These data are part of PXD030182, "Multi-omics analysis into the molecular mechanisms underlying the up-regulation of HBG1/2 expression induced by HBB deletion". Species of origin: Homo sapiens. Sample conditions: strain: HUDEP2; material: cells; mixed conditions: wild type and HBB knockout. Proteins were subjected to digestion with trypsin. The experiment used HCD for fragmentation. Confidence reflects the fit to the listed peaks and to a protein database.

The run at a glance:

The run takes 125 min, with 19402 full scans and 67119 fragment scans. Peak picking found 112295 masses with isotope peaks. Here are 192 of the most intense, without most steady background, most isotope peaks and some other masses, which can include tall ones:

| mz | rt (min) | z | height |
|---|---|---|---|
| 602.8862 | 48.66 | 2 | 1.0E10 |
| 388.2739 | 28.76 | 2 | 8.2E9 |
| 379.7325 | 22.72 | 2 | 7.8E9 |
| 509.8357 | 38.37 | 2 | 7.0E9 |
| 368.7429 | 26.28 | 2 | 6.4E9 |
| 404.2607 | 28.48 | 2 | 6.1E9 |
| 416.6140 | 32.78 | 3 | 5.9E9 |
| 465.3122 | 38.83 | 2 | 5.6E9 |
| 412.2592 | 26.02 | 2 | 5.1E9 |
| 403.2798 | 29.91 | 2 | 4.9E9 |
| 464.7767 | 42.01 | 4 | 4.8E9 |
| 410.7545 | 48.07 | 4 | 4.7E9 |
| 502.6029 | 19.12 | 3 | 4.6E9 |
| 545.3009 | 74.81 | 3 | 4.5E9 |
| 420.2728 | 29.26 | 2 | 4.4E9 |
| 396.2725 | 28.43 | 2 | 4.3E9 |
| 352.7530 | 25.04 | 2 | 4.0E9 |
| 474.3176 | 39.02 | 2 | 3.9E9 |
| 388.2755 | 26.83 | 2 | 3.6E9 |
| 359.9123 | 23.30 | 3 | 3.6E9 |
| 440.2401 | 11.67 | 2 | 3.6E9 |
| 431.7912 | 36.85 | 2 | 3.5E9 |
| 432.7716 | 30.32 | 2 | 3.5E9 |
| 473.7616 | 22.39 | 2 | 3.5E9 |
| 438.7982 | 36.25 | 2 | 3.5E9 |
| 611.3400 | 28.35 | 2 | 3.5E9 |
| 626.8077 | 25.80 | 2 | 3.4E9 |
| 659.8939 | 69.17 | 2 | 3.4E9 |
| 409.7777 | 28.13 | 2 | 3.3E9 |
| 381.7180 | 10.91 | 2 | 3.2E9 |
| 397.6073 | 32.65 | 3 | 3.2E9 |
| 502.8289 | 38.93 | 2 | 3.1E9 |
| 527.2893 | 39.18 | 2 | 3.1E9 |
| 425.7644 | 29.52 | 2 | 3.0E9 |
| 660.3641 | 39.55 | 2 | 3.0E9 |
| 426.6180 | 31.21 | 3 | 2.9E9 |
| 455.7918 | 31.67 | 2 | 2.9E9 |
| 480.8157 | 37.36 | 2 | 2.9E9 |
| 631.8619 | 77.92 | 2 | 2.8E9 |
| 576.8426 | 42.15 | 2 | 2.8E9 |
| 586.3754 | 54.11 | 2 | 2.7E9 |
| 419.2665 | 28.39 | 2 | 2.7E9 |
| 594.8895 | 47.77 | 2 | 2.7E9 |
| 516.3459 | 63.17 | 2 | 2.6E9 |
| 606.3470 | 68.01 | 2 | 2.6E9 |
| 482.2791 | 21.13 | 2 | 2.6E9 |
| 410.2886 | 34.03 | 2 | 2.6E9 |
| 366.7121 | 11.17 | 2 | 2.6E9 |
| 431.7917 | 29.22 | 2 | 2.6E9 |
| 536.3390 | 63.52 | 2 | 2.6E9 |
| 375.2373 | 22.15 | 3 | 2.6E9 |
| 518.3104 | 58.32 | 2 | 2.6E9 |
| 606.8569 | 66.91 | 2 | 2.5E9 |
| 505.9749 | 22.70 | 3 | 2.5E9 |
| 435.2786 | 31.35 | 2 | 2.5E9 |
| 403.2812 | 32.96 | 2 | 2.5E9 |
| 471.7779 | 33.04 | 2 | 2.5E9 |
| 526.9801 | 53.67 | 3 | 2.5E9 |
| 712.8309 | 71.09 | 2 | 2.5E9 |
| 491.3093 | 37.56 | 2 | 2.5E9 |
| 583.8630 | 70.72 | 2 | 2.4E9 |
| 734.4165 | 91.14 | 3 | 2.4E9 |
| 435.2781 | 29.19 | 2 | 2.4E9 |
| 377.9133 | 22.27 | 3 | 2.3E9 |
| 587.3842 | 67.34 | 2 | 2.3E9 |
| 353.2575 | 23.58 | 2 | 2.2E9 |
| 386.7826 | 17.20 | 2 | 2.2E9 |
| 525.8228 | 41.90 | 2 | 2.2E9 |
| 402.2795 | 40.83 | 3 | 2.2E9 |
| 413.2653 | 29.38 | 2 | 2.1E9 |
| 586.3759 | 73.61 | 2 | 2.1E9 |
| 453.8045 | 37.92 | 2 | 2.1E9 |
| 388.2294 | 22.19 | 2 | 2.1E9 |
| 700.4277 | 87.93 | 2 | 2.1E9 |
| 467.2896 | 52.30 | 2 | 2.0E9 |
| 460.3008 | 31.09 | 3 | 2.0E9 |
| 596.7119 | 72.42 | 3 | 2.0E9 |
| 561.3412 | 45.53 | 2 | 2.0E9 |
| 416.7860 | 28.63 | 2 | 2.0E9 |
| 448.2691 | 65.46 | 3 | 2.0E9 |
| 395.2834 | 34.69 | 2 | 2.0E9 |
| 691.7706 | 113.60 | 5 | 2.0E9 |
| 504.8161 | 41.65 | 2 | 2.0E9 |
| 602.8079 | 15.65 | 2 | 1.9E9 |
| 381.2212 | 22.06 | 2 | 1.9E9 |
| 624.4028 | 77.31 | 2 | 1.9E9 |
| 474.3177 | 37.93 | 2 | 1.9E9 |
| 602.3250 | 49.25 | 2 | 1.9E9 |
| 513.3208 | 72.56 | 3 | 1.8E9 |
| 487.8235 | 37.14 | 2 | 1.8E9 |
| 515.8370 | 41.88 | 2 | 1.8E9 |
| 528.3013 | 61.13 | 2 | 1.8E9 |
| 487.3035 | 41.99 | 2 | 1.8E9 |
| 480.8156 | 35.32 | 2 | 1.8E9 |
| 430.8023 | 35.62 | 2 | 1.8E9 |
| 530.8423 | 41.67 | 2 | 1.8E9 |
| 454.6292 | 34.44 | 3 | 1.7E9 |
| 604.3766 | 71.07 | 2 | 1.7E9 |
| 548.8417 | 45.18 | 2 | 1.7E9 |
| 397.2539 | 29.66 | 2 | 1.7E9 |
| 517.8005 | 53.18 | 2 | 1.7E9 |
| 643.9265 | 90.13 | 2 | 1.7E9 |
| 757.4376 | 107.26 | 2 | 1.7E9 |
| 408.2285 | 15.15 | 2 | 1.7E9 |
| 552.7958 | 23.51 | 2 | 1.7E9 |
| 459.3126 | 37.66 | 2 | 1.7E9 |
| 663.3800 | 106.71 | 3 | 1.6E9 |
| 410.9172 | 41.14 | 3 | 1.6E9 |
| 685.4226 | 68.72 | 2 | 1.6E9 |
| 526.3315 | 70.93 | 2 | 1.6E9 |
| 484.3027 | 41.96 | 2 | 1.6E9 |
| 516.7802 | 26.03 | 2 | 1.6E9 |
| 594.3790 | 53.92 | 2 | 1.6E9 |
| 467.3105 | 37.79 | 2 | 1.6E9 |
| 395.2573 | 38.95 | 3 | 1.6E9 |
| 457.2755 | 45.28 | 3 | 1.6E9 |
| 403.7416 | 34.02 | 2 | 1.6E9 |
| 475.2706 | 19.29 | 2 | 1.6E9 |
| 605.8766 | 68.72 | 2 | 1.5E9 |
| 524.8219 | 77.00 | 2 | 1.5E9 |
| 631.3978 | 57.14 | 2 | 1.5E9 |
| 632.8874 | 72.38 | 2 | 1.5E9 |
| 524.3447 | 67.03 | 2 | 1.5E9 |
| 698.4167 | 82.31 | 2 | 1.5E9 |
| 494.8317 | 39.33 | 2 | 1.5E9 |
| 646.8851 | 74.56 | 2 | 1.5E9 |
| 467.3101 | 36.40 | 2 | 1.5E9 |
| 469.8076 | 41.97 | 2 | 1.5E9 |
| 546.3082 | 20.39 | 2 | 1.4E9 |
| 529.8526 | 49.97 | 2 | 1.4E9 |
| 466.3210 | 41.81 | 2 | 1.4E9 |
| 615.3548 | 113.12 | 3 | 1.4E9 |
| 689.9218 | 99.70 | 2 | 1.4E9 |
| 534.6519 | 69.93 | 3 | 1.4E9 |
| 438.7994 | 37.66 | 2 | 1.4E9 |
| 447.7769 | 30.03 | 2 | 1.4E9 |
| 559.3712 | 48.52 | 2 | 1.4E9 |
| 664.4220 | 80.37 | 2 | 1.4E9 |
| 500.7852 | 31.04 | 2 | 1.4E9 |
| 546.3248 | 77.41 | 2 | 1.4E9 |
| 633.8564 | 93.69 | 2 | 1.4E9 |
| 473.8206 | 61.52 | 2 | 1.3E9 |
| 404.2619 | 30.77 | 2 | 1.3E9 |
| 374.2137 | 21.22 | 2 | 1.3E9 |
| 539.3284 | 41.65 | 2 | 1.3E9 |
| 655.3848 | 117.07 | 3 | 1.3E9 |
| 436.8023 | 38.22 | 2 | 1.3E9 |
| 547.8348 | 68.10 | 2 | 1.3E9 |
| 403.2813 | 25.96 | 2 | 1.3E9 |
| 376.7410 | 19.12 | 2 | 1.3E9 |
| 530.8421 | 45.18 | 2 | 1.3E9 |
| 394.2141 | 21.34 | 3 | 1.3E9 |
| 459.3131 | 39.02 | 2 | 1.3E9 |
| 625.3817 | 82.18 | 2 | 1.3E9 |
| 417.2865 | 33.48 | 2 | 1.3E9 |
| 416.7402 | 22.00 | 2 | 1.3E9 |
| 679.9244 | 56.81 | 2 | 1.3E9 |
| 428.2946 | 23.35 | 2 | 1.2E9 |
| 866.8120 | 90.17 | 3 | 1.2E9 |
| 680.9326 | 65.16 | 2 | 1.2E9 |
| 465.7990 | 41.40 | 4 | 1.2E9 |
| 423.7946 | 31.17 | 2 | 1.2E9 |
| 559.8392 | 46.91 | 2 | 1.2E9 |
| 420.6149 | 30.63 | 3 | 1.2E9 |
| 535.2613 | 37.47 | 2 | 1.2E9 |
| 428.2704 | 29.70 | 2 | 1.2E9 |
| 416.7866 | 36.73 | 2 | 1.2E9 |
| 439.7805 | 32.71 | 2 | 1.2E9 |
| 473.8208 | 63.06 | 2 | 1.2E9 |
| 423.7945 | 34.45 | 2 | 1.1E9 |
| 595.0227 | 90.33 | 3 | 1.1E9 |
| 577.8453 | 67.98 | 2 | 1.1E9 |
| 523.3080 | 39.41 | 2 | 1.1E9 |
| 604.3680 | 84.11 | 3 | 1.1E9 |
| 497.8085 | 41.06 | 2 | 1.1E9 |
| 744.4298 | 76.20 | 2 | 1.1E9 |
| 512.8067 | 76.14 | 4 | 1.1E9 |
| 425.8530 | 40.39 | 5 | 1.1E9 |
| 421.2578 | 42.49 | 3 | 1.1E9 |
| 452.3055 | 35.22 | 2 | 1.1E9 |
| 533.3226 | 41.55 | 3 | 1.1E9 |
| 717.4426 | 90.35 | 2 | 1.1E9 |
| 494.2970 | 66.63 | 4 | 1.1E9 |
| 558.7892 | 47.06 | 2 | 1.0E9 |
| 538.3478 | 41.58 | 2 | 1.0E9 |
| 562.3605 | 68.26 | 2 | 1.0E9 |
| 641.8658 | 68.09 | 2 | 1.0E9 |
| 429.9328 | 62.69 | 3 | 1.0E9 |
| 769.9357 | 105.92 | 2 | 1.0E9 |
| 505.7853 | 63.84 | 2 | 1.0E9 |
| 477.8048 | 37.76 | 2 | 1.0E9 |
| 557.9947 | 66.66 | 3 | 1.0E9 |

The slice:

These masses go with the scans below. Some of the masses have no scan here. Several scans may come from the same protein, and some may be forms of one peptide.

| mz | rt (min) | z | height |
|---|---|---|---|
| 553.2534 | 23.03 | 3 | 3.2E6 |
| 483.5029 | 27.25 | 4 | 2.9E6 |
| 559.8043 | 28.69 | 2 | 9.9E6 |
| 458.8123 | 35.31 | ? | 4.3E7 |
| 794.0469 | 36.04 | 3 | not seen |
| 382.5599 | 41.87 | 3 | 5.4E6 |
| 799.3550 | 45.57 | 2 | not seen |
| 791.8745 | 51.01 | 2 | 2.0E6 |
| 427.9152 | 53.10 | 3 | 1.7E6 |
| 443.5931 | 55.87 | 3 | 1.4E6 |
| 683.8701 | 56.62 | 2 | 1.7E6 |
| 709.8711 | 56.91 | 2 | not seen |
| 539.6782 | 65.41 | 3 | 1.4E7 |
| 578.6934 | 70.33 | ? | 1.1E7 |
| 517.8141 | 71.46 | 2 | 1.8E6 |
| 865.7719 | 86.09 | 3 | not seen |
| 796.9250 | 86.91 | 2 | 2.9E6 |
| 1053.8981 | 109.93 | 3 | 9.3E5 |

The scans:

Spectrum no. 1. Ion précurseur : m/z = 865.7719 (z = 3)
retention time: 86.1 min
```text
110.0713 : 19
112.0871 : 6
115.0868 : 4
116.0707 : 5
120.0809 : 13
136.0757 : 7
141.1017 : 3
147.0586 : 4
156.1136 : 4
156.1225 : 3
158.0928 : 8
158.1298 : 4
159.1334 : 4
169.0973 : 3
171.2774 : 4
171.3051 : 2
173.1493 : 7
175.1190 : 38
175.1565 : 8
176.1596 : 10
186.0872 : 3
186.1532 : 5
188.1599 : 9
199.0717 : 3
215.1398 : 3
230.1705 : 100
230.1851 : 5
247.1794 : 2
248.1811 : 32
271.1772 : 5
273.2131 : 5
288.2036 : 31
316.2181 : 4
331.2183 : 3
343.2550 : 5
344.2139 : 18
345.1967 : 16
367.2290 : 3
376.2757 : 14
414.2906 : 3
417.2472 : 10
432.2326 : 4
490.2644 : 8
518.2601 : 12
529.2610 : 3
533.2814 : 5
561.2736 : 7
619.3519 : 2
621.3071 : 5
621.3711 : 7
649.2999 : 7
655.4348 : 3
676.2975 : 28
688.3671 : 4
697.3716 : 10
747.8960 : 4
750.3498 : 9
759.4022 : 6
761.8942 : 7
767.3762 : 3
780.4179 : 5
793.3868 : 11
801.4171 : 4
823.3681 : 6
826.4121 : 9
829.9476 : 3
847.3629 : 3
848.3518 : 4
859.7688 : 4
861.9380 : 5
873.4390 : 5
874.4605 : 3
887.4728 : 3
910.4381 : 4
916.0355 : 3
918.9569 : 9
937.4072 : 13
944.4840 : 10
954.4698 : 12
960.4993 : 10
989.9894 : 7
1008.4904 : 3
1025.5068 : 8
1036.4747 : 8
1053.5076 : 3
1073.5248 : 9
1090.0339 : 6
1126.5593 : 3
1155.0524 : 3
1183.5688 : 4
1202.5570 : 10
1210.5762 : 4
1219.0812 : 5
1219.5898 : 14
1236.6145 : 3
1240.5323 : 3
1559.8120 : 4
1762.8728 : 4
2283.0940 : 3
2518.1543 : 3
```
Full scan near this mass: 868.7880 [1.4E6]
Annotation: {"175.1190": "y1", "288.2036": "y2", "417.2472": "y3", "688.3671": "y6", "759.4022": "y7", "873.4390": "y8", "944.4840": "y9", "1073.5248": "y10", "1202.5570": "y11", "1559.8120": "y12", "780.4179": "y12^2", "829.9476": "y13^2", "960.4993": "y15^2", "345.1967": "b1", "432.2326": "b2", "561.2736": "b3", "676.2975": "b4", "823.3681": "b5", "937.4072": "b6", "1036.4747": "b7", "697.3716": "b8^2", "761.8942": "b9^2", "826.4121": "b10^2", "861.9380": "b11^2", "918.9569": "b12^2", "954.4698": "b13^2", "989.9894": "b14^2", "1025.5068": "b15^2", "1090.0339": "b16^2", "158.0928": "y1-NH3", "271.1772": "y2-NH3", "529.2610": "y4-NH3", "910.4381": "b12-NH3^2", "533.2814": "a3", "1008.4904": "a7", "859.7688": "precursor-H2O^3", "186.0872": "int. AN", "112.0871": "immonium R-NH3", "120.0809": "immonium F", "230.1705": "whole tag"}
Top hit: [+229.1629]-DSEDFNVK[+229.1629]EEANAAAEEIR (very strong, 99%)
From: tRNA pseudouridine(38/39) synthase (PUS3, Q9BZE2)

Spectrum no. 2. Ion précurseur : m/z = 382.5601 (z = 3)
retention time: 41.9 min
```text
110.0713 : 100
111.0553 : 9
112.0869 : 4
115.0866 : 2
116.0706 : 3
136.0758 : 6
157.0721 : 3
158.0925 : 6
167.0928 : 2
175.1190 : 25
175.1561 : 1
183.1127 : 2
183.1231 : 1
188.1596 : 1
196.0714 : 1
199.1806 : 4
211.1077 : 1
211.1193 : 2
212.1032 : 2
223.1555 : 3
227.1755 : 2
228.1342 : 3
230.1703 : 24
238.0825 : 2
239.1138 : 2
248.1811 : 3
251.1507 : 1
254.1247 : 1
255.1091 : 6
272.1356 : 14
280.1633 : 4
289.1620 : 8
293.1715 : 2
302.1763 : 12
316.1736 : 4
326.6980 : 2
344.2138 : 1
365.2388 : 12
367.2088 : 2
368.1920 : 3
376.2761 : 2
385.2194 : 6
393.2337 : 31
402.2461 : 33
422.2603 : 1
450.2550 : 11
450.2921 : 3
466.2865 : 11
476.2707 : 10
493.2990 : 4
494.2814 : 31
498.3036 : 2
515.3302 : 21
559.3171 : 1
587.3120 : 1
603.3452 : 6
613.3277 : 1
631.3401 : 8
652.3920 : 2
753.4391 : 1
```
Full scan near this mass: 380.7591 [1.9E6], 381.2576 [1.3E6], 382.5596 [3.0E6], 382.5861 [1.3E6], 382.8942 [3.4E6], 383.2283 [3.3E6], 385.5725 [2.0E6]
Annotation: {"175.1190": "y1", "289.1620": "y2", "402.2461": "y3", "515.3302": "y4", "652.3920": "y5", "326.6980": "y5^2", "753.4391": "y6", "393.2337": "b1", "494.2814": "b2", "631.3401": "b3", "316.1736": "b3^2", "158.0925": "y1-NH3", "272.1356": "y2-NH3", "385.2194": "y3-NH3", "498.3036": "y4-NH3", "476.2707": "b2-H2O", "613.3277": "b3-H2O", "365.2388": "a1", "466.2865": "a2", "603.3452": "a3", "199.1806": "int. IL-CO", "211.1193": "int. TH-CO", "223.1555": "int. HI-CO", "227.1755": "int. IL", "228.1342": "int. LN", "239.1138": "int. TH", "251.1507": "int. HI", "110.0713": "immonium H", "112.0869": "immonium R-NH3", "136.0758": "immonium Y", "230.1703": "whole tag"}
Top hit: [+229.1629]-YTHILNR (very strong, 99%)
From: tRNA pseudouridine(38/39) synthase (PUS3, Q9BZE2)

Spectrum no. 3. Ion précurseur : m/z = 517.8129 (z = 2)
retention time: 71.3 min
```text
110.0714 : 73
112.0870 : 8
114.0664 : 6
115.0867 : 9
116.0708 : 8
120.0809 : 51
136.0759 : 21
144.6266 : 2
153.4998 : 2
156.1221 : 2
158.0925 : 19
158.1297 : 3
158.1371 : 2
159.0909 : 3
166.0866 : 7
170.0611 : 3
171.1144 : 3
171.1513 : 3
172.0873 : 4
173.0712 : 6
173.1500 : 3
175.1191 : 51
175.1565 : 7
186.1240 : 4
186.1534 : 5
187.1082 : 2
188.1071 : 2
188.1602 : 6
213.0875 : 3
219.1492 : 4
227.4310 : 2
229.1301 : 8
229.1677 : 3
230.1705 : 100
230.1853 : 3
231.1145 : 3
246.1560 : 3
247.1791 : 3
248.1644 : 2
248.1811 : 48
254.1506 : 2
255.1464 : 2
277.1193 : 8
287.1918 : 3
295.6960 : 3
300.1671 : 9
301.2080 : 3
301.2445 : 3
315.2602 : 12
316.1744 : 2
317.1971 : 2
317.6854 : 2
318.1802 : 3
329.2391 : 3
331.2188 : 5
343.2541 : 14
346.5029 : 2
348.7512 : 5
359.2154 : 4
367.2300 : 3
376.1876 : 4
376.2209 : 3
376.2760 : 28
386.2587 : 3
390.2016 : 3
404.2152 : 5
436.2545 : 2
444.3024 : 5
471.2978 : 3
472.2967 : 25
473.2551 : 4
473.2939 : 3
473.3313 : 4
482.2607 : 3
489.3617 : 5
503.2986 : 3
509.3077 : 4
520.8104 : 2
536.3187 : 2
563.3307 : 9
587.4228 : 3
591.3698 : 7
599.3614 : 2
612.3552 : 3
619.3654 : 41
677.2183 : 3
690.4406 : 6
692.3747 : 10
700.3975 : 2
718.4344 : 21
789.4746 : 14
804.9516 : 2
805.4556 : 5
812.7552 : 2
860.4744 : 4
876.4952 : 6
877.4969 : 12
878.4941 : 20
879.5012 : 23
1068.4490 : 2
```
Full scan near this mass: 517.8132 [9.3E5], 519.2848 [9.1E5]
Annotation: {"175.1191": "y1", "246.1560": "y2", "317.1971": "y3", "563.3307": "y5", "692.3747": "y6", "343.2541": "b1", "472.2967": "b2", "619.3654": "b3", "718.4344": "b4", "789.4746": "b5", "158.0925": "y1-NH3", "229.1301": "y2-NH3", "300.1671": "y3-NH3", "315.2602": "a1", "444.3024": "a2", "591.3698": "a3", "690.4406": "a4", "318.1802": "int. FVA", "376.1876": "int. EFV", "112.0870": "immonium R-NH3", "120.0809": "immonium F", "230.1705": "whole tag"}
Top hit: [+229.1629]-LEFVAAR (strong, 95%)
From: Poliovirus receptor (PVR, P15151)

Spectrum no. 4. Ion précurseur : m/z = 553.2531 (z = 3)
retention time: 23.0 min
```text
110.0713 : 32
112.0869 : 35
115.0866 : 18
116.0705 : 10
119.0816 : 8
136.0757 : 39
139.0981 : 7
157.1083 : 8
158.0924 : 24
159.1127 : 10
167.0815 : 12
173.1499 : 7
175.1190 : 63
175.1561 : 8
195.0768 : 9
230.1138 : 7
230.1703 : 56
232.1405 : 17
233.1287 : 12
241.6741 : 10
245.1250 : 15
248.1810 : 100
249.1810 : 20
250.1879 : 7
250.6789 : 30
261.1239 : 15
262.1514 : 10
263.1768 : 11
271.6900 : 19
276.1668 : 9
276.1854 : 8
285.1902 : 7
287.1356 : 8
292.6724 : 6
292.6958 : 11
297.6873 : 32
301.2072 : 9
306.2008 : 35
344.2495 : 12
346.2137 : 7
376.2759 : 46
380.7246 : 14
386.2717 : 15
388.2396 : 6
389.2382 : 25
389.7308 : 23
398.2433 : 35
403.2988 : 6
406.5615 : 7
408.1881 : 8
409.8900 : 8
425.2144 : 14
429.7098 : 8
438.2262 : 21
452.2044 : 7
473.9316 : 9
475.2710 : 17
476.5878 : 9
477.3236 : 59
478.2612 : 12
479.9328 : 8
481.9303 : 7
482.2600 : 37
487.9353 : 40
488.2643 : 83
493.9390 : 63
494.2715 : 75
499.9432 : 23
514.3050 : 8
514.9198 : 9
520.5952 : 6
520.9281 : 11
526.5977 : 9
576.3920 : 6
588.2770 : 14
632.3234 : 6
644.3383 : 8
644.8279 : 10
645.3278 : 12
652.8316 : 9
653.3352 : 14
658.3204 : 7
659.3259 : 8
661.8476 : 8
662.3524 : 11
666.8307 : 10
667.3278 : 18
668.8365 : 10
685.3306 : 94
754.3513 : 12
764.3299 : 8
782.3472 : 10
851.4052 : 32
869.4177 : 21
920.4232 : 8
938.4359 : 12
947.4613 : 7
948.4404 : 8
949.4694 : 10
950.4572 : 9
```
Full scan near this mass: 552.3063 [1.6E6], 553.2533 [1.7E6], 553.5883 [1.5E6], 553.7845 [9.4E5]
Annotation: none
Top hit: no confident match

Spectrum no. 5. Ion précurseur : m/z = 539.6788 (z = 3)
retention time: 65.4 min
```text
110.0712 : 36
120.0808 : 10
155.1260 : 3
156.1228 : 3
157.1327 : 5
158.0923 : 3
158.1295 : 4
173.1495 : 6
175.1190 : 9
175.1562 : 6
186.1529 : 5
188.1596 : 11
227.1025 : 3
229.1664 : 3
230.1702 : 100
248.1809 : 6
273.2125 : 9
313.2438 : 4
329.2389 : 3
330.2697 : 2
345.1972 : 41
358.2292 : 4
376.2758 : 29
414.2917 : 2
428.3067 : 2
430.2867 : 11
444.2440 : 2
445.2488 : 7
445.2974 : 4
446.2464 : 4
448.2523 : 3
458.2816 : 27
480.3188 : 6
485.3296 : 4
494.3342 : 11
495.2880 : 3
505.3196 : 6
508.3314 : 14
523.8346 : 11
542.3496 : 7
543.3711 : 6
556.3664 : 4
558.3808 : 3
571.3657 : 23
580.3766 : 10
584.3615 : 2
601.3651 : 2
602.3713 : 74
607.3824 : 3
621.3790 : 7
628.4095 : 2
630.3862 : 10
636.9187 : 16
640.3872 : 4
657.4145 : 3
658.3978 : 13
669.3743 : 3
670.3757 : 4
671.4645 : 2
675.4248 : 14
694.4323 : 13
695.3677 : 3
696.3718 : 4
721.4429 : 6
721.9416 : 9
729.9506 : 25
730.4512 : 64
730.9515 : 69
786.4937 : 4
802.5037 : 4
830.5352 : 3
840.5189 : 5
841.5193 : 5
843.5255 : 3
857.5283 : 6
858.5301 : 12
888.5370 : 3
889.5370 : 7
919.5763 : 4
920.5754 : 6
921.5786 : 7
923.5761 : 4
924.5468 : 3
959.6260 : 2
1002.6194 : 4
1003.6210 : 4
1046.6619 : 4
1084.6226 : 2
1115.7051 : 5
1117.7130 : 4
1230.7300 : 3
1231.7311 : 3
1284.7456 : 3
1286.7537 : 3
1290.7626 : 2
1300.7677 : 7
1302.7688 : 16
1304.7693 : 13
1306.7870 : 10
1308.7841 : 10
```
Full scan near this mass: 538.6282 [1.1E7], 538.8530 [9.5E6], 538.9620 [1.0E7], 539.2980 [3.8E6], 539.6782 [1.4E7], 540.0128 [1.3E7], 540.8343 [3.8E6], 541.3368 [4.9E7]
Annotation: {"376.2758": "y1", "505.3196": "y2", "602.3713": "y3", "959.6260": "y4", "480.3188": "y4^2", "1046.6619": "y5", "523.8346": "y5^2", "580.3766": "y6^2", "636.9187": "y7^2", "345.1972": "b1", "458.2816": "b2", "571.3657": "b3", "658.3978": "b4", "508.3314": "b5^2", "621.3790": "b7^2", "584.3615": "y3-H2O", "628.4095": "y7-NH3^2", "640.3872": "b4-H2O", "430.2867": "a2", "543.3711": "a3", "542.3496": "int. SK[+229.1629]P", "558.3808": "int. LSK[+229.1629]", "671.4645": "int. LLSK[+229.1629]", "230.1702": "whole tag"}
Top hit: [+229.1629]-DLLSK[+229.1629]PEK[+229.1629] (very strong, 99%)
From: RecQ-like DNA helicase BLM (BLM, P54132)

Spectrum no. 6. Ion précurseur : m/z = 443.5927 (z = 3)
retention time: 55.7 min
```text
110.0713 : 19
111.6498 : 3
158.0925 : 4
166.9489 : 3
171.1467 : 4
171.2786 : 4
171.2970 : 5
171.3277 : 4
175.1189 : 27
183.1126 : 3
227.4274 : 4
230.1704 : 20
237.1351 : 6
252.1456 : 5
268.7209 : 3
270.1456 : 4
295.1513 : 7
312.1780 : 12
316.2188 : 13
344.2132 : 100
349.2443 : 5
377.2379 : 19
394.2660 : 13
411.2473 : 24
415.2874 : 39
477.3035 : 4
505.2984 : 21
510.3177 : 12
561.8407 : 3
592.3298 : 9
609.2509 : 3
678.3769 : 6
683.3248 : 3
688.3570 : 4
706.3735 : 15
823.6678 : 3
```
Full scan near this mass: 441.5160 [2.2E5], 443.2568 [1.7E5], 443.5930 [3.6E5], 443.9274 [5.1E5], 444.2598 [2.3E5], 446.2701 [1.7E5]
Annotation: {"175.1189": "y1", "312.1780": "y2", "411.2473": "y3", "510.3177": "y4", "377.2379": "b1", "505.2984": "b2", "592.3298": "b3", "706.3735": "b4", "158.0925": "y1-NH3", "295.1513": "y2-NH3", "688.3570": "b4-H2O", "349.2443": "a1", "477.3035": "a2", "678.3769": "a4", "237.1351": "int. VH", "110.0713": "immonium H", "230.1704": "whole tag"}
Top hit: [+229.1629]-FQSNLVVHR (very strong, 99%)
From: BCL11 transcription factor A (BCL11A, Q9H165)

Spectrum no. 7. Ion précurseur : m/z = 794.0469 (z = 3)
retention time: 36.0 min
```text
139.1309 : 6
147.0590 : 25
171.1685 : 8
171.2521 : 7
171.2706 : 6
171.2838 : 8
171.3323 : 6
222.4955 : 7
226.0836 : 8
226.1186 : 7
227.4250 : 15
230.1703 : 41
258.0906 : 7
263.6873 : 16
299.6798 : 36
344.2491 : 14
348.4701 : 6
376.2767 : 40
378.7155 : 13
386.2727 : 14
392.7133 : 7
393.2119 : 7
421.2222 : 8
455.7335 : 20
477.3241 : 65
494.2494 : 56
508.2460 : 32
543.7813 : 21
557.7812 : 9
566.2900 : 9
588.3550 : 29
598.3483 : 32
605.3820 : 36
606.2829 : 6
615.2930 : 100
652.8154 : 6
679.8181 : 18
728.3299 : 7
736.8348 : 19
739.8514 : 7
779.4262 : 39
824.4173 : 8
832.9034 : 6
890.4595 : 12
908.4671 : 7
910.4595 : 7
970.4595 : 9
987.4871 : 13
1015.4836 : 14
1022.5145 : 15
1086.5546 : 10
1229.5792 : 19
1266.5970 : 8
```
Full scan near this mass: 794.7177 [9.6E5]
Annotation: {"376.2767": "y1", "477.3241": "y2", "605.3820": "y3", "779.4262": "y4", "908.4671": "y5", "1022.5145": "y6", "1266.5970": "y8", "386.2727": "b1", "598.3483": "b3", "299.6798": "b3^2", "392.7133": "b5^2", "421.2222": "b6^2", "1015.4836": "b7", "508.2460": "b7^2", "557.7812": "b8^2", "1229.5792": "b9", "615.2930": "b9^2", "679.8181": "b10^2", "736.8348": "b11^2", "588.3550": "y3-NH3", "890.4595": "y5-H2O", "824.4173": "b6-NH3", "606.2829": "b9-H2O^2", "728.3299": "b11-NH3^2", "987.4871": "a7", "230.1703": "whole tag"}
Top hit: [+229.1629]-RPDGEGC[+71.0371]VDENEC[+71.0371]QTK[+229.1629] (strong, 90%)
From: Fibrillin-1 (FBN1, P35555)

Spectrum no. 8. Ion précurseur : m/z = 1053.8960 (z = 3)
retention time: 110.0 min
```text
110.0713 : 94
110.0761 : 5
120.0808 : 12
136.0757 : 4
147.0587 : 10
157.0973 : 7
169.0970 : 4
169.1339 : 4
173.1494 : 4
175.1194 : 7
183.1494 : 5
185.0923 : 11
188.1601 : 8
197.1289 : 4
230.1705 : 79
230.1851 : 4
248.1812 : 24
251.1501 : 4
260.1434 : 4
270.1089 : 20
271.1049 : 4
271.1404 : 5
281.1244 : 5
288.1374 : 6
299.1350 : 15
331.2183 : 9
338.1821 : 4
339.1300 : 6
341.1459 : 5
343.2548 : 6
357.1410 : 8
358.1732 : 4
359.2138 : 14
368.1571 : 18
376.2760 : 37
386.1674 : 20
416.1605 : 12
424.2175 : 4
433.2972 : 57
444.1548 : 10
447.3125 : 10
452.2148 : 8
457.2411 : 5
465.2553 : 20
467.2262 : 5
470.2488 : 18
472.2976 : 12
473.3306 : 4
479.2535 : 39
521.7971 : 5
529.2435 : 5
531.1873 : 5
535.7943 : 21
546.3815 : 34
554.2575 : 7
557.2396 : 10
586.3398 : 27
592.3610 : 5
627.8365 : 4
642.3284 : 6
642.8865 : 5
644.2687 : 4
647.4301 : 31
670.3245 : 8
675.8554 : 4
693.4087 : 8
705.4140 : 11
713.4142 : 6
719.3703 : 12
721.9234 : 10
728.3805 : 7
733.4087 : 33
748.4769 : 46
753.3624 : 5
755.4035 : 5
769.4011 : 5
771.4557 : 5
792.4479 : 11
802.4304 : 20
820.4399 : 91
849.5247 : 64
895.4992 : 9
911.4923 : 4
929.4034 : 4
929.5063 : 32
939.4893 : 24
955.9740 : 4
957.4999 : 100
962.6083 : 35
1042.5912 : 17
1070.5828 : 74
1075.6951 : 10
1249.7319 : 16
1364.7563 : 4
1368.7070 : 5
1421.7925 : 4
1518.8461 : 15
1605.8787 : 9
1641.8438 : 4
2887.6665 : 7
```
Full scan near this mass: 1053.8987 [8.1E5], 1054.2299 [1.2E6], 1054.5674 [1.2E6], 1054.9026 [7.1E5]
Annotation: {"376.2760": "y1", "433.2972": "y2", "546.3815": "y3", "647.4301": "y4", "748.4769": "y5", "849.5247": "y6", "962.6083": "y7", "1075.6951": "y8", "1249.7319": "y9", "1364.7563": "y10", "1421.7925": "y11", "1518.8461": "y12", "1605.8787": "y13", "359.2138": "b1", "472.2976": "b2", "586.3398": "b3", "733.4087": "b4", "820.4399": "b5", "957.4999": "b6", "479.2535": "b6^2", "1070.5828": "b7", "535.7943": "b7^2", "627.8365": "b9^2", "1368.7070": "b10", "728.3805": "b11^2", "1641.8438": "b13", "955.9740": "b16^2", "802.4304": "b5-H2O", "939.4893": "b6-H2O", "470.2488": "b6-H2O^2", "675.8554": "b10-H2O^2", "719.3703": "b11-H2O^2", "769.4011": "b12-NH3^2", "331.2183": "a1", "705.4140": "a4", "792.4479": "a5", "929.5063": "a6", "1042.5912": "a7", "157.0973": "int. PS-CO", "185.0923": "int. PS", "251.1501": "int. HL", "260.1434": "int. C[+71.0371]L-CO", "270.1089": "int. PGD", "281.1244": "int. PSN-H2O", "288.1374": "int. C[+71.0371]L", "299.1350": "int. PSN", "338.1821": "int. SHL", "357.1410": "int. SPGD", "386.1674": "int. PSNS", "444.1548": "int. PGDC[+71.0371]", "557.2396": "int. PGDC[+71.0371]L", "670.3245": "int. PGDC[+71.0371]LL", "110.0713": "immonium H", "120.0808": "immonium F", "230.1705": "whole tag"}
Top hit: [+229.1629]-ELNFSHLPSNSVSPGDC[+71.0371]LLTTTLGK[+229.1629] (strong, 90%)
From: RecQ-like DNA helicase BLM (BLM, P54132)

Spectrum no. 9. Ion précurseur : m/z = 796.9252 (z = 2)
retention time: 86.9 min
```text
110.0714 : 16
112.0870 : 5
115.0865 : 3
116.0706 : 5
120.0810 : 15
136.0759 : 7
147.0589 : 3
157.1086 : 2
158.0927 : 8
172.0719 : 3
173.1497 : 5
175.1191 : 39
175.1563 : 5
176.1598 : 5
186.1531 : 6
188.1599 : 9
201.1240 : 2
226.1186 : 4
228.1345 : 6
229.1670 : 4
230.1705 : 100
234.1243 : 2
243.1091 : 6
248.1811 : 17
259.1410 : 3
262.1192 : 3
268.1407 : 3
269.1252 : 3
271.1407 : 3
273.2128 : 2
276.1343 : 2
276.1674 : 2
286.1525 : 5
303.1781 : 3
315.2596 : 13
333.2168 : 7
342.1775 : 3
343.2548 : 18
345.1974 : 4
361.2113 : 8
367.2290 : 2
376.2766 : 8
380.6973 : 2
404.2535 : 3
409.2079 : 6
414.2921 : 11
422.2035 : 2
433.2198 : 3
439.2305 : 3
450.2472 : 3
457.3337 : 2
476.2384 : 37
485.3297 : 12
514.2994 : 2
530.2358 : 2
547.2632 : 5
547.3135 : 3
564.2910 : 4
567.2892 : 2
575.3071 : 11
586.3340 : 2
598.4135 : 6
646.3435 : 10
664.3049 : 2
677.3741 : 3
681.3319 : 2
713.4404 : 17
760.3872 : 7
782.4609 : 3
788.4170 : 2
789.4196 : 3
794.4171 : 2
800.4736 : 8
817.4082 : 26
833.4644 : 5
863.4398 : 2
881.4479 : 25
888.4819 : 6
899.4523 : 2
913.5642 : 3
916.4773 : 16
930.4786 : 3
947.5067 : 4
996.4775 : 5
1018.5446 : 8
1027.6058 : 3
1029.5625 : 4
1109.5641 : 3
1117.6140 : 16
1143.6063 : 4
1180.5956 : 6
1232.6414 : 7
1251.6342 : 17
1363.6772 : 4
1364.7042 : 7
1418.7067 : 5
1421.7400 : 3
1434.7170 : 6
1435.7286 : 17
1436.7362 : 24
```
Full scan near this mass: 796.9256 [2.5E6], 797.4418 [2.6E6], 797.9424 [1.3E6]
Annotation: {"175.1191": "y1", "303.1781": "y2", "450.2472": "y3", "564.2910": "y4", "677.3741": "y5", "833.4644": "y7", "947.5067": "y8", "1018.5446": "y9", "1117.6140": "y10", "1232.6414": "y11", "361.2113": "b1", "476.2384": "b2", "575.3071": "b3", "646.3435": "b4", "760.3872": "b5", "817.4082": "b6", "916.4773": "b7", "1029.5625": "b8", "1143.6063": "b9", "157.1086": "y1-H2O", "158.0927": "y1-NH3", "286.1525": "y2-NH3", "433.2198": "y3-NH3", "547.2632": "y4-NH3", "930.4786": "y8-NH3", "899.4523": "b7-NH3", "333.2168": "a1", "547.3135": "a3", "789.4196": "a6", "888.4819": "a7", "788.4170": "precursor-NH3^2", "243.1091": "int. ANG", "271.1407": "int. NGV", "342.1775": "int. VANG", "112.0870": "immonium R-NH3", "120.0810": "immonium F", "230.1705": "whole tag"}
Top hit: [+229.1629]-MDVANGVINFQR (very strong, 99%)
From: tRNA pseudouridine(38/39) synthase (PUS3, Q9BZE2)

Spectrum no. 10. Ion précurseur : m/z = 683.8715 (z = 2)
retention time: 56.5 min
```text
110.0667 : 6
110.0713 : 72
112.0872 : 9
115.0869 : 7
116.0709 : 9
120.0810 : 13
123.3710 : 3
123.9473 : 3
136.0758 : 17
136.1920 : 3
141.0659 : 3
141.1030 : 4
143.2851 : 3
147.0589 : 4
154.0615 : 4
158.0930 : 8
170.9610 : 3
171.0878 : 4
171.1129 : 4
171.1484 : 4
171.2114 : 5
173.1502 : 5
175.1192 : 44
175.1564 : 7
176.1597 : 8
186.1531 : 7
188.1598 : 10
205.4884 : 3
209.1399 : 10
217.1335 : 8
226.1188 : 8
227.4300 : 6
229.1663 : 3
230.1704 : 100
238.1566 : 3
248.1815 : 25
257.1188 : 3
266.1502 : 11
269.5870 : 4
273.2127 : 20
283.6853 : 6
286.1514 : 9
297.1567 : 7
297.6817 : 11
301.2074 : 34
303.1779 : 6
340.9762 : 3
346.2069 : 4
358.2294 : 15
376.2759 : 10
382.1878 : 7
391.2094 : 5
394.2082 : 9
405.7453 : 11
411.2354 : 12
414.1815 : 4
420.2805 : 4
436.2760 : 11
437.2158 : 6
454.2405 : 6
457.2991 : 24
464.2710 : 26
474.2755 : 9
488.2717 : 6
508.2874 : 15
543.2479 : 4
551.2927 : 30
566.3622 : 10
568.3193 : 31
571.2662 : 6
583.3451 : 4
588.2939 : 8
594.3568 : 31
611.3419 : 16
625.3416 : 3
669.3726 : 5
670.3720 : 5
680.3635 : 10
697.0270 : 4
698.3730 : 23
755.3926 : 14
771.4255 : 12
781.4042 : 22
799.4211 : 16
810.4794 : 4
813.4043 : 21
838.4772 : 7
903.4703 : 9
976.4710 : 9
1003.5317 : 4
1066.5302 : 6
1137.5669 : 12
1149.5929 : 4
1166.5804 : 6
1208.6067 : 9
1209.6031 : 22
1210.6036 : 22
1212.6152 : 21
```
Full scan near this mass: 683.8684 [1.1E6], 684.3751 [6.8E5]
Annotation: {"175.1192": "y1", "303.1779": "y2", "568.3193": "y5", "669.3726": "y6", "903.4703": "y8", "1066.5302": "y9", "301.2074": "b1", "464.2710": "b2", "611.3419": "b3", "698.3730": "b4", "799.4211": "b5", "158.0930": "y1-NH3", "286.1514": "y2-NH3", "454.2405": "y4-NH3", "551.2927": "y5-NH3", "680.3635": "b4-H2O", "781.4042": "b5-H2O", "273.2127": "a1", "436.2760": "a2", "583.3451": "a3", "771.4255": "a5", "266.1502": "int. PPA", "297.1567": "int. PAQ", "394.2082": "int. PPAQ", "112.0872": "immonium R-NH3", "120.0810": "immonium F", "136.0758": "immonium Y", "230.1704": "whole tag"}
Top hit: [+229.1629]-AYFSTPPAQR (very strong, 99%)
From: Cyanocobalamin reductase / alkylcobalamin dealkylase (MMACHC, Q9Y4U1)
Likely interfering peptide: [+229.1629]-QVHPFHVYPQPGMQR/3 at m/z 684.03, with b2 457.2991, y5 588.2939, b3 594.3568, y7 813.4043, b5 838.4772, y8 976.4710

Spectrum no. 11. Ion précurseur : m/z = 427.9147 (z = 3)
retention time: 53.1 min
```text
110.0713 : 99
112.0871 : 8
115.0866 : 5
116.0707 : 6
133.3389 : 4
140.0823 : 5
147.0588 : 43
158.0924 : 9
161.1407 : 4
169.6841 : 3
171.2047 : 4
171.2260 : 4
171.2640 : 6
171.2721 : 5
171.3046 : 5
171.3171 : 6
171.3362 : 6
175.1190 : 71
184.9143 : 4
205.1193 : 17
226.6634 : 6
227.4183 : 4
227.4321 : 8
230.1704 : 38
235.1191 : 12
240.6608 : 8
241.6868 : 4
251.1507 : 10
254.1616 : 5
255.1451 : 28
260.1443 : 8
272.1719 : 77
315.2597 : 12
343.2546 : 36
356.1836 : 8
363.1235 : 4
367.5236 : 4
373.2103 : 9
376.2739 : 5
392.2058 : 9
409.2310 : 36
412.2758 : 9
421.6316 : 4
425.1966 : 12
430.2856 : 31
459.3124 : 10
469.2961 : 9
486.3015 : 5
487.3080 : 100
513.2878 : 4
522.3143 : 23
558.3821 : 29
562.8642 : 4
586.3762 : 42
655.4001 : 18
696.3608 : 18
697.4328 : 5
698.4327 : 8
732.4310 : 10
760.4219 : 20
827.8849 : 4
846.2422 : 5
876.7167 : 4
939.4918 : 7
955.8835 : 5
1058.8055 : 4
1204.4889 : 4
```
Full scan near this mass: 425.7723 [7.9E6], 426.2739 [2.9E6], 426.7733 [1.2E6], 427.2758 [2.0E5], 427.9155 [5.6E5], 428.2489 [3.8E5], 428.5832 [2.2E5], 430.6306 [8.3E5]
Annotation: {"175.1190": "y1", "272.1719": "y2", "409.2310": "y3", "205.1193": "y3^2", "522.3143": "y4", "696.3608": "y5", "939.4918": "y8", "343.2546": "b1", "430.2856": "b2", "487.3080": "b3", "586.3762": "b4", "760.4219": "b5", "158.0924": "y1-NH3", "254.1616": "y2-H2O", "255.1451": "y2-NH3", "392.2058": "y3-NH3", "412.2758": "b2-H2O", "469.2961": "b3-H2O", "315.2597": "a1", "459.3124": "a3", "558.3821": "a4", "732.4310": "a5", "235.1191": "int. HP", "251.1507": "int. IH", "425.1966": "int. C[+71.0371]IH", "110.0713": "immonium H", "112.0871": "immonium R-NH3", "230.1704": "whole tag"}
Top hit: [+229.1629]-ISGVC[+71.0371]IHPR (strong, 90%)
From: Cyanocobalamin reductase / alkylcobalamin dealkylase (MMACHC, Q9Y4U1)

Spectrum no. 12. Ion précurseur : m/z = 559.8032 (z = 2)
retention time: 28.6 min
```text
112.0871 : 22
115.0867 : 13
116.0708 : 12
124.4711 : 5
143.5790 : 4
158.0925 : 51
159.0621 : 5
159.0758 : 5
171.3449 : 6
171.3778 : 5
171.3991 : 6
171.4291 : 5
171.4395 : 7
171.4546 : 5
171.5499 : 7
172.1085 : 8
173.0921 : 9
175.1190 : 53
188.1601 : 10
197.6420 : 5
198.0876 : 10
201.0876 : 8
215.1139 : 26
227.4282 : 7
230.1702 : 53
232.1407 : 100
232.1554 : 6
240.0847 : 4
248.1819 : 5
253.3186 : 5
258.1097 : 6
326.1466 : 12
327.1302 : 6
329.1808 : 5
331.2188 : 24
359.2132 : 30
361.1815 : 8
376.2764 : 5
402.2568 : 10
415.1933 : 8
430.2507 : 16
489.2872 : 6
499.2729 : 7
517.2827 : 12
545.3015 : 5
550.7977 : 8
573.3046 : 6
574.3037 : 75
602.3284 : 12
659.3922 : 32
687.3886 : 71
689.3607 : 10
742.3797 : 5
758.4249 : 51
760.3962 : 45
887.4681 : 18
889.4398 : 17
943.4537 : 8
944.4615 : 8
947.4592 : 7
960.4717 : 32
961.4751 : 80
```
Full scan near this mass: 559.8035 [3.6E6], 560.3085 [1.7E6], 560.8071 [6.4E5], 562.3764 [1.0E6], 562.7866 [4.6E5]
Annotation: {"175.1190": "y1", "232.1407": "y2", "361.1815": "y3", "545.3015": "y5", "602.3284": "y6", "689.3607": "y7", "760.3962": "y8", "359.2132": "b1", "430.2507": "b2", "517.2827": "b3", "574.3037": "b4", "687.3886": "b5", "758.4249": "b6", "887.4681": "b7", "158.0925": "y1-NH3", "215.1139": "y2-NH3", "415.1933": "y4-NH3", "742.3797": "y8-H2O", "499.2729": "b3-H2O", "331.2188": "a1", "402.2568": "a2", "489.2872": "a3", "659.3922": "a5", "550.7977": "precursor-H2O^2", "159.0758": "int. AS", "173.0921": "int. AE-CO", "201.0876": "int. AE", "258.1097": "int. AEG", "329.1808": "int. ASGL", "112.0871": "immonium R-NH3", "230.1702": "whole tag"}
Top hit: [+229.1629]-EASGLAEGR (very strong, 99%)
From: BCL11 transcription factor A (BCL11A, Q9H165)

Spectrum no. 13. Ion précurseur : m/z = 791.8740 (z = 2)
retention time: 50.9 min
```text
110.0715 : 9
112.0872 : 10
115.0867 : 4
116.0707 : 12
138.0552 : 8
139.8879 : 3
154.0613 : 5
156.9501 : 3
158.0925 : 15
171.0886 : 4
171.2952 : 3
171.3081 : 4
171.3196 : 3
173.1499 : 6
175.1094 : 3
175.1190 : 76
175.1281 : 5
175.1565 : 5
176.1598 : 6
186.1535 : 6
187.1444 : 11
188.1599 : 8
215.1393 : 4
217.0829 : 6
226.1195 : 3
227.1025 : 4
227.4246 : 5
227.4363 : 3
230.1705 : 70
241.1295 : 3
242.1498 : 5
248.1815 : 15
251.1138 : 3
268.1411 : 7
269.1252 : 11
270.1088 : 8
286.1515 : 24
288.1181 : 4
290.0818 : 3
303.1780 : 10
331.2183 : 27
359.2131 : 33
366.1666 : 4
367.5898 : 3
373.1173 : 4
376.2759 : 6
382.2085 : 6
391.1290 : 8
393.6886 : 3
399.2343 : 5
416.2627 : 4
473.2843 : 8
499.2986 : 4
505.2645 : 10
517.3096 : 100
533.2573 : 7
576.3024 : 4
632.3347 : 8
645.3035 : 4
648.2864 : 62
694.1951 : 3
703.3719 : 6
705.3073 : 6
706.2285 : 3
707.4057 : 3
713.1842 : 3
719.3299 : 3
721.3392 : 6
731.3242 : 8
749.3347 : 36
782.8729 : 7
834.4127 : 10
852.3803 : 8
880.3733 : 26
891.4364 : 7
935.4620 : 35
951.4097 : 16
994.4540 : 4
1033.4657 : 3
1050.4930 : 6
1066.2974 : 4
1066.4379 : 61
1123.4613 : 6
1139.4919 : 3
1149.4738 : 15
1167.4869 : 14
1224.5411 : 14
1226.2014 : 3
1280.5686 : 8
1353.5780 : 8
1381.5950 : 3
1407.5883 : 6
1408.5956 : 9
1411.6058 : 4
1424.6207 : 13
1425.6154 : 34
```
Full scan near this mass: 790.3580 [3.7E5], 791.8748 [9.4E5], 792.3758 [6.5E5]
Annotation: {"175.1190": "y1", "303.1780": "y2", "416.2627": "y3", "517.3096": "y4", "632.3347": "y5", "703.3719": "y6", "834.4127": "y7", "935.4620": "y8", "1050.4930": "y9", "1224.5411": "y10", "359.2131": "b1", "533.2573": "b2", "648.2864": "b3", "749.3347": "b4", "880.3733": "b5", "951.4097": "b6", "1066.4379": "b7", "1167.4869": "b8", "1280.5686": "b9", "158.0925": "y1-NH3", "286.1515": "y2-NH3", "399.2343": "y3-NH3", "499.2986": "y4-H2O", "1033.4657": "y9-NH3", "731.3242": "b4-H2O", "1149.4738": "b8-H2O", "331.2183": "a1", "505.2645": "a2", "721.3392": "a4", "852.3803": "a5", "1139.4919": "a8", "782.8729": "precursor-H2O^2", "187.1444": "int. TL-CO", "215.1393": "int. TL", "217.0829": "int. DT", "242.1498": "int. LQ", "270.1088": "int. ADT-H2O", "288.1181": "int. ADT", "290.0818": "int. C[+71.0371]D", "373.1173": "int. C[+71.0371]DT-H2O", "391.1290": "int. C[+71.0371]DT", "112.0872": "immonium R-NH3", "230.1705": "whole tag"}
Top hit: [+229.1629]-EC[+71.0371]DTMADTLQR (strong, 90%)
From: RecQ-like DNA helicase BLM (BLM, P54132)

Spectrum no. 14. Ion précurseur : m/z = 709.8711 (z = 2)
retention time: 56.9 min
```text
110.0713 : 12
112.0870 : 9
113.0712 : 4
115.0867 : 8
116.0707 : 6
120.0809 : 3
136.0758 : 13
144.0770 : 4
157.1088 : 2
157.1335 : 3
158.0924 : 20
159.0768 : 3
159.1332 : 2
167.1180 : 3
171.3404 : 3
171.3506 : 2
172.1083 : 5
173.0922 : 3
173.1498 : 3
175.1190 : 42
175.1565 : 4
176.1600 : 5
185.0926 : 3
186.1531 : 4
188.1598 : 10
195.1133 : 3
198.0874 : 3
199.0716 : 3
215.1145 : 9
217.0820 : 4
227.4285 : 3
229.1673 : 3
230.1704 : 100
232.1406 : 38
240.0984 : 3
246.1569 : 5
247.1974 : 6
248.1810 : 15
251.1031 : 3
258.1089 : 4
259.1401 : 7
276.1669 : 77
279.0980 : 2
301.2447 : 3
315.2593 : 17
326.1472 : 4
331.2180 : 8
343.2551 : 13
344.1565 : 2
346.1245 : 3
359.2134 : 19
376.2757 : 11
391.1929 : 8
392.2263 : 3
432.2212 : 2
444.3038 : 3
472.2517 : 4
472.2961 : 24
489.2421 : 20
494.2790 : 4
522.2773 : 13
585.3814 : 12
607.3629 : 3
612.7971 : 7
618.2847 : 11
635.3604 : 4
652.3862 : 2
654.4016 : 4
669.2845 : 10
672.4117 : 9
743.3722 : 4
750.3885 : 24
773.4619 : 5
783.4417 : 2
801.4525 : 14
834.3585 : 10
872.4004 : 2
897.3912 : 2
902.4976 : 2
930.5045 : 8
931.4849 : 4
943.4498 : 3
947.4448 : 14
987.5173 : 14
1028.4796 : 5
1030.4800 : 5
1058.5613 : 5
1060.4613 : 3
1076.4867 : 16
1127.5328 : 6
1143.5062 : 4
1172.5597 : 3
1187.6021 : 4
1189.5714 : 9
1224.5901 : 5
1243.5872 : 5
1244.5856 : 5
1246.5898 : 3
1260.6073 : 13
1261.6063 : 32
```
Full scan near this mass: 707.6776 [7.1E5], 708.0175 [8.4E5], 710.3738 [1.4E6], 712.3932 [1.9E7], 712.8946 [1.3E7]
Annotation: {"175.1190": "y1", "232.1406": "y2", "432.2212": "y4", "489.2421": "y5", "618.2847": "y6", "834.3585": "y8", "947.4448": "y9", "1076.4867": "y10", "343.2551": "b1", "472.2961": "b2", "585.3814": "b3", "672.4117": "b4", "801.4525": "b5", "930.5045": "b6", "987.5173": "b7", "1058.5613": "b8", "1187.6021": "b9", "157.1088": "y1-H2O", "158.0924": "y1-NH3", "215.1145": "y2-NH3", "344.1565": "y3-NH3", "654.4016": "b4-H2O", "783.4417": "b5-H2O", "315.2593": "a1", "444.3038": "a2", "773.4619": "a5", "902.4976": "a6", "240.0984": "int. EGA-H2O", "258.1089": "int. EGA", "346.1245": "int. SEE", "112.0870": "immonium R-NH3", "230.1704": "whole tag"}
Top hit: [+229.1629]-IELSEEGAEGR (very strong, 99%)
From: Motile sperm domain-containing protein 3 (MOSPD3, O75425)
Likely interfering peptide: [+229.1629]-EYLDYDDTR/2 at m/z 709.84, with y2 276.1669, y3 391.1929, b2 522.2773, b3 635.3604, y5 669.2845, b4 750.3885, y7 897.3912, b6 1028.4796, y8 1060.4613, b7 1143.5062

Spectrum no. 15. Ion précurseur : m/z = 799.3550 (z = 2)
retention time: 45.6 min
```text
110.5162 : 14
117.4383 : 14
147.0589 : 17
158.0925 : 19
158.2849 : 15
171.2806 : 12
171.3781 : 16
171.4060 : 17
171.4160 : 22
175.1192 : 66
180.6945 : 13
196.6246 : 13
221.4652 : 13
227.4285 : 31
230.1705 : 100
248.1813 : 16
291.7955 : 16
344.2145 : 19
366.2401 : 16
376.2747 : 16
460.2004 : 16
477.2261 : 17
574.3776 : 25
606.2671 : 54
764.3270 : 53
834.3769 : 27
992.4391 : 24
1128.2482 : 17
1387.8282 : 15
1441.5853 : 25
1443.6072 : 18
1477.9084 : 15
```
Annotation: {"175.1192": "y1", "477.2261": "y3", "606.2671": "y4", "834.3769": "y6", "344.2145": "b1", "764.3270": "b4", "992.4391": "b6", "158.0925": "y1-NH3", "460.2004": "y3-NH3", "230.1705": "whole tag"}
Top hit: [+229.1629]-NC[+71.0371]MDIDEC[+71.0371]QR (strong, 90%)
From: Fibrillin-1 (FBN1, P35555)

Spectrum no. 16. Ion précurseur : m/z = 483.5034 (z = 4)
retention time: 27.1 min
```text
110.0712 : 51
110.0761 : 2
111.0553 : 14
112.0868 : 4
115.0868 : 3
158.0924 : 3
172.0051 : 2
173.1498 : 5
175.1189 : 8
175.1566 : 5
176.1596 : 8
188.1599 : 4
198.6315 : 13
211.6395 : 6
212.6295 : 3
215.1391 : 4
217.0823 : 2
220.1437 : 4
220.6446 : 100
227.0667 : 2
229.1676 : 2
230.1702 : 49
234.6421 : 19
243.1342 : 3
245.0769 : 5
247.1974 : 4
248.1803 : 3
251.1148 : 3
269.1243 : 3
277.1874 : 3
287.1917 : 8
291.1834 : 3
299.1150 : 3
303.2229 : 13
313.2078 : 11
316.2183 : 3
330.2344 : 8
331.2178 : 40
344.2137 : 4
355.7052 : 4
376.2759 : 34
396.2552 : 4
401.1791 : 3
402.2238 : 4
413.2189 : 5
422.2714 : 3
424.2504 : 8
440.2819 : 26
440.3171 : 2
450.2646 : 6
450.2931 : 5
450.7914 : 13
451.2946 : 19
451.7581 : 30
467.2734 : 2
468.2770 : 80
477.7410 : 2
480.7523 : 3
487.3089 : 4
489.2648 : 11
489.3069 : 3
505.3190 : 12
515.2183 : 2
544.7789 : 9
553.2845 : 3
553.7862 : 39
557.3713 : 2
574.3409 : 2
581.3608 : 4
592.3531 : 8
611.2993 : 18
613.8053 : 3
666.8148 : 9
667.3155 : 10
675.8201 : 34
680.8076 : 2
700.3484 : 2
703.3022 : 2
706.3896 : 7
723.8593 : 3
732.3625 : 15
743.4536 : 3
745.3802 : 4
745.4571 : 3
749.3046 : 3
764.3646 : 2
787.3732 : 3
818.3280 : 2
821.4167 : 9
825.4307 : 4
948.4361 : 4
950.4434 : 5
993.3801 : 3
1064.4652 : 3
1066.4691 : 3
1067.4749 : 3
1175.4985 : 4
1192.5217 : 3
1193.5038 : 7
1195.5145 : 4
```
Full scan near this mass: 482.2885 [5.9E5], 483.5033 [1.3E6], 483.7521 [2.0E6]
Annotation: {"376.2759": "y1", "505.3190": "y2", "592.3531": "y3", "706.3896": "y4", "821.4167": "y5", "489.2648": "y6^2", "553.7862": "y7^2", "611.2993": "y8^2", "675.8201": "y9^2", "732.3625": "y10^2", "331.2178": "b1", "468.2770": "b2", "234.6421": "b2^2", "581.3608": "b3", "291.1834": "b3^2", "355.7052": "b4^2", "825.4307": "b5", "413.2189": "b5^2", "477.7410": "b6^2", "487.3089": "y2-H2O", "574.3409": "y3-H2O", "480.7523": "y6-NH3^2", "544.7789": "y7-H2O^2", "666.8148": "y9-H2O^2", "450.2646": "b2-H2O", "303.2229": "a1", "440.2819": "a2", "215.1391": "int. LE-CO", "217.0823": "int. SE", "227.0667": "int. ED-H2O", "243.1342": "int. LE", "245.0769": "int. ED", "401.1791": "int. DER", "515.2183": "int. ERDN", "110.0712": "immonium H", "112.0868": "immonium R-NH3", "230.1702": "whole tag", "667.3155": "y9-H2O^2 13C"}
Top hit: [+229.1629]-THLEDERDNSEK[+229.1629] (very strong, 99%)
From: RecQ-like DNA helicase BLM (BLM, P54132)

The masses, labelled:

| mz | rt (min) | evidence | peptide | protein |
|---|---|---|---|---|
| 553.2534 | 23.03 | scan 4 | unknown | - |
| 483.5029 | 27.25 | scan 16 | [+229.1629]-THLEDERDNSEK[+229.1629] | BLM |
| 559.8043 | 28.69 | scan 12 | [+229.1629]-EASGLAEGR | BCL11A |
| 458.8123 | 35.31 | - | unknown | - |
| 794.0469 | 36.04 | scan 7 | [+229.1629]-RPDGEGC[+71.0371]VDENEC[+71.0371]QTK[+229.1629] | FBN1 |
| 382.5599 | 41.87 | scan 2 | [+229.1629]-YTHILNR | PUS3 |
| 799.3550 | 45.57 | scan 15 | [+229.1629]-NC[+71.0371]MDIDEC[+71.0371]QR | FBN1 |
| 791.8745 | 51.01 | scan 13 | [+229.1629]-EC[+71.0371]DTMADTLQR | BLM |
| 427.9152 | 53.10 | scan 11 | [+229.1629]-ISGVC[+71.0371]IHPR | MMACHC |
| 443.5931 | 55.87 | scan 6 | [+229.1629]-FQSNLVVHR | BCL11A |
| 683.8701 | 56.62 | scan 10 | [+229.1629]-AYFSTPPAQR | MMACHC |
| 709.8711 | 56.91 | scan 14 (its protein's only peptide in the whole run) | [+229.1629]-IELSEEGAEGR | MOSPD3 (rests on one peptide) |
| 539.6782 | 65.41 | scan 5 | [+229.1629]-DLLSK[+229.1629]PEK[+229.1629] | BLM |
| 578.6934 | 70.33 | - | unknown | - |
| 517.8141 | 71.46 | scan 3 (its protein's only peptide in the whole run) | [+229.1629]-LEFVAAR | PVR (rests on one peptide) |
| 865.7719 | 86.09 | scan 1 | [+229.1629]-DSEDFNVK[+229.1629]EEANAAAEEIR | PUS3 |
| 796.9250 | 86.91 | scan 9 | [+229.1629]-MDVANGVINFQR | PUS3 |
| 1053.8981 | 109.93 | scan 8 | [+229.1629]-ELNFSHLPSNSVSPGDC[+71.0371]LLTTTLGK[+229.1629] | BLM |

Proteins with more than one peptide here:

- Scans 1, 2 and 9: 3 peptides of tRNA pseudouridine(38/39) synthase (PUS3, Q9BZE2). These scans cover residues 141-166 and 228-239 of its 481 residues.
- Scans 5, 8, 13 and 16: 4 peptides of RecQ-like DNA helicase BLM (BLM, P54132). These scans cover residues 260-271, 340-347, 452-476 and 900-910 of its 1417 residues.
- Scans 6 and 12: 2 peptides of BCL11 transcription factor A (BCL11A, Q9H165). These scans cover residues 250-258 and 388-396 of its 835 residues.
- Scans 7 and 15: 2 peptides of Fibrillin-1 (FBN1, P35555). These scans cover residues 1110-1119 and 2283-2298 of its 2871 residues.
- Scans 10 and 11: 2 peptides of Cyanocobalamin reductase / alkylcobalamin dealkylase (MMACHC, Q9Y4U1). These scans cover residues 145-153 and 221-230 of its 282 residues.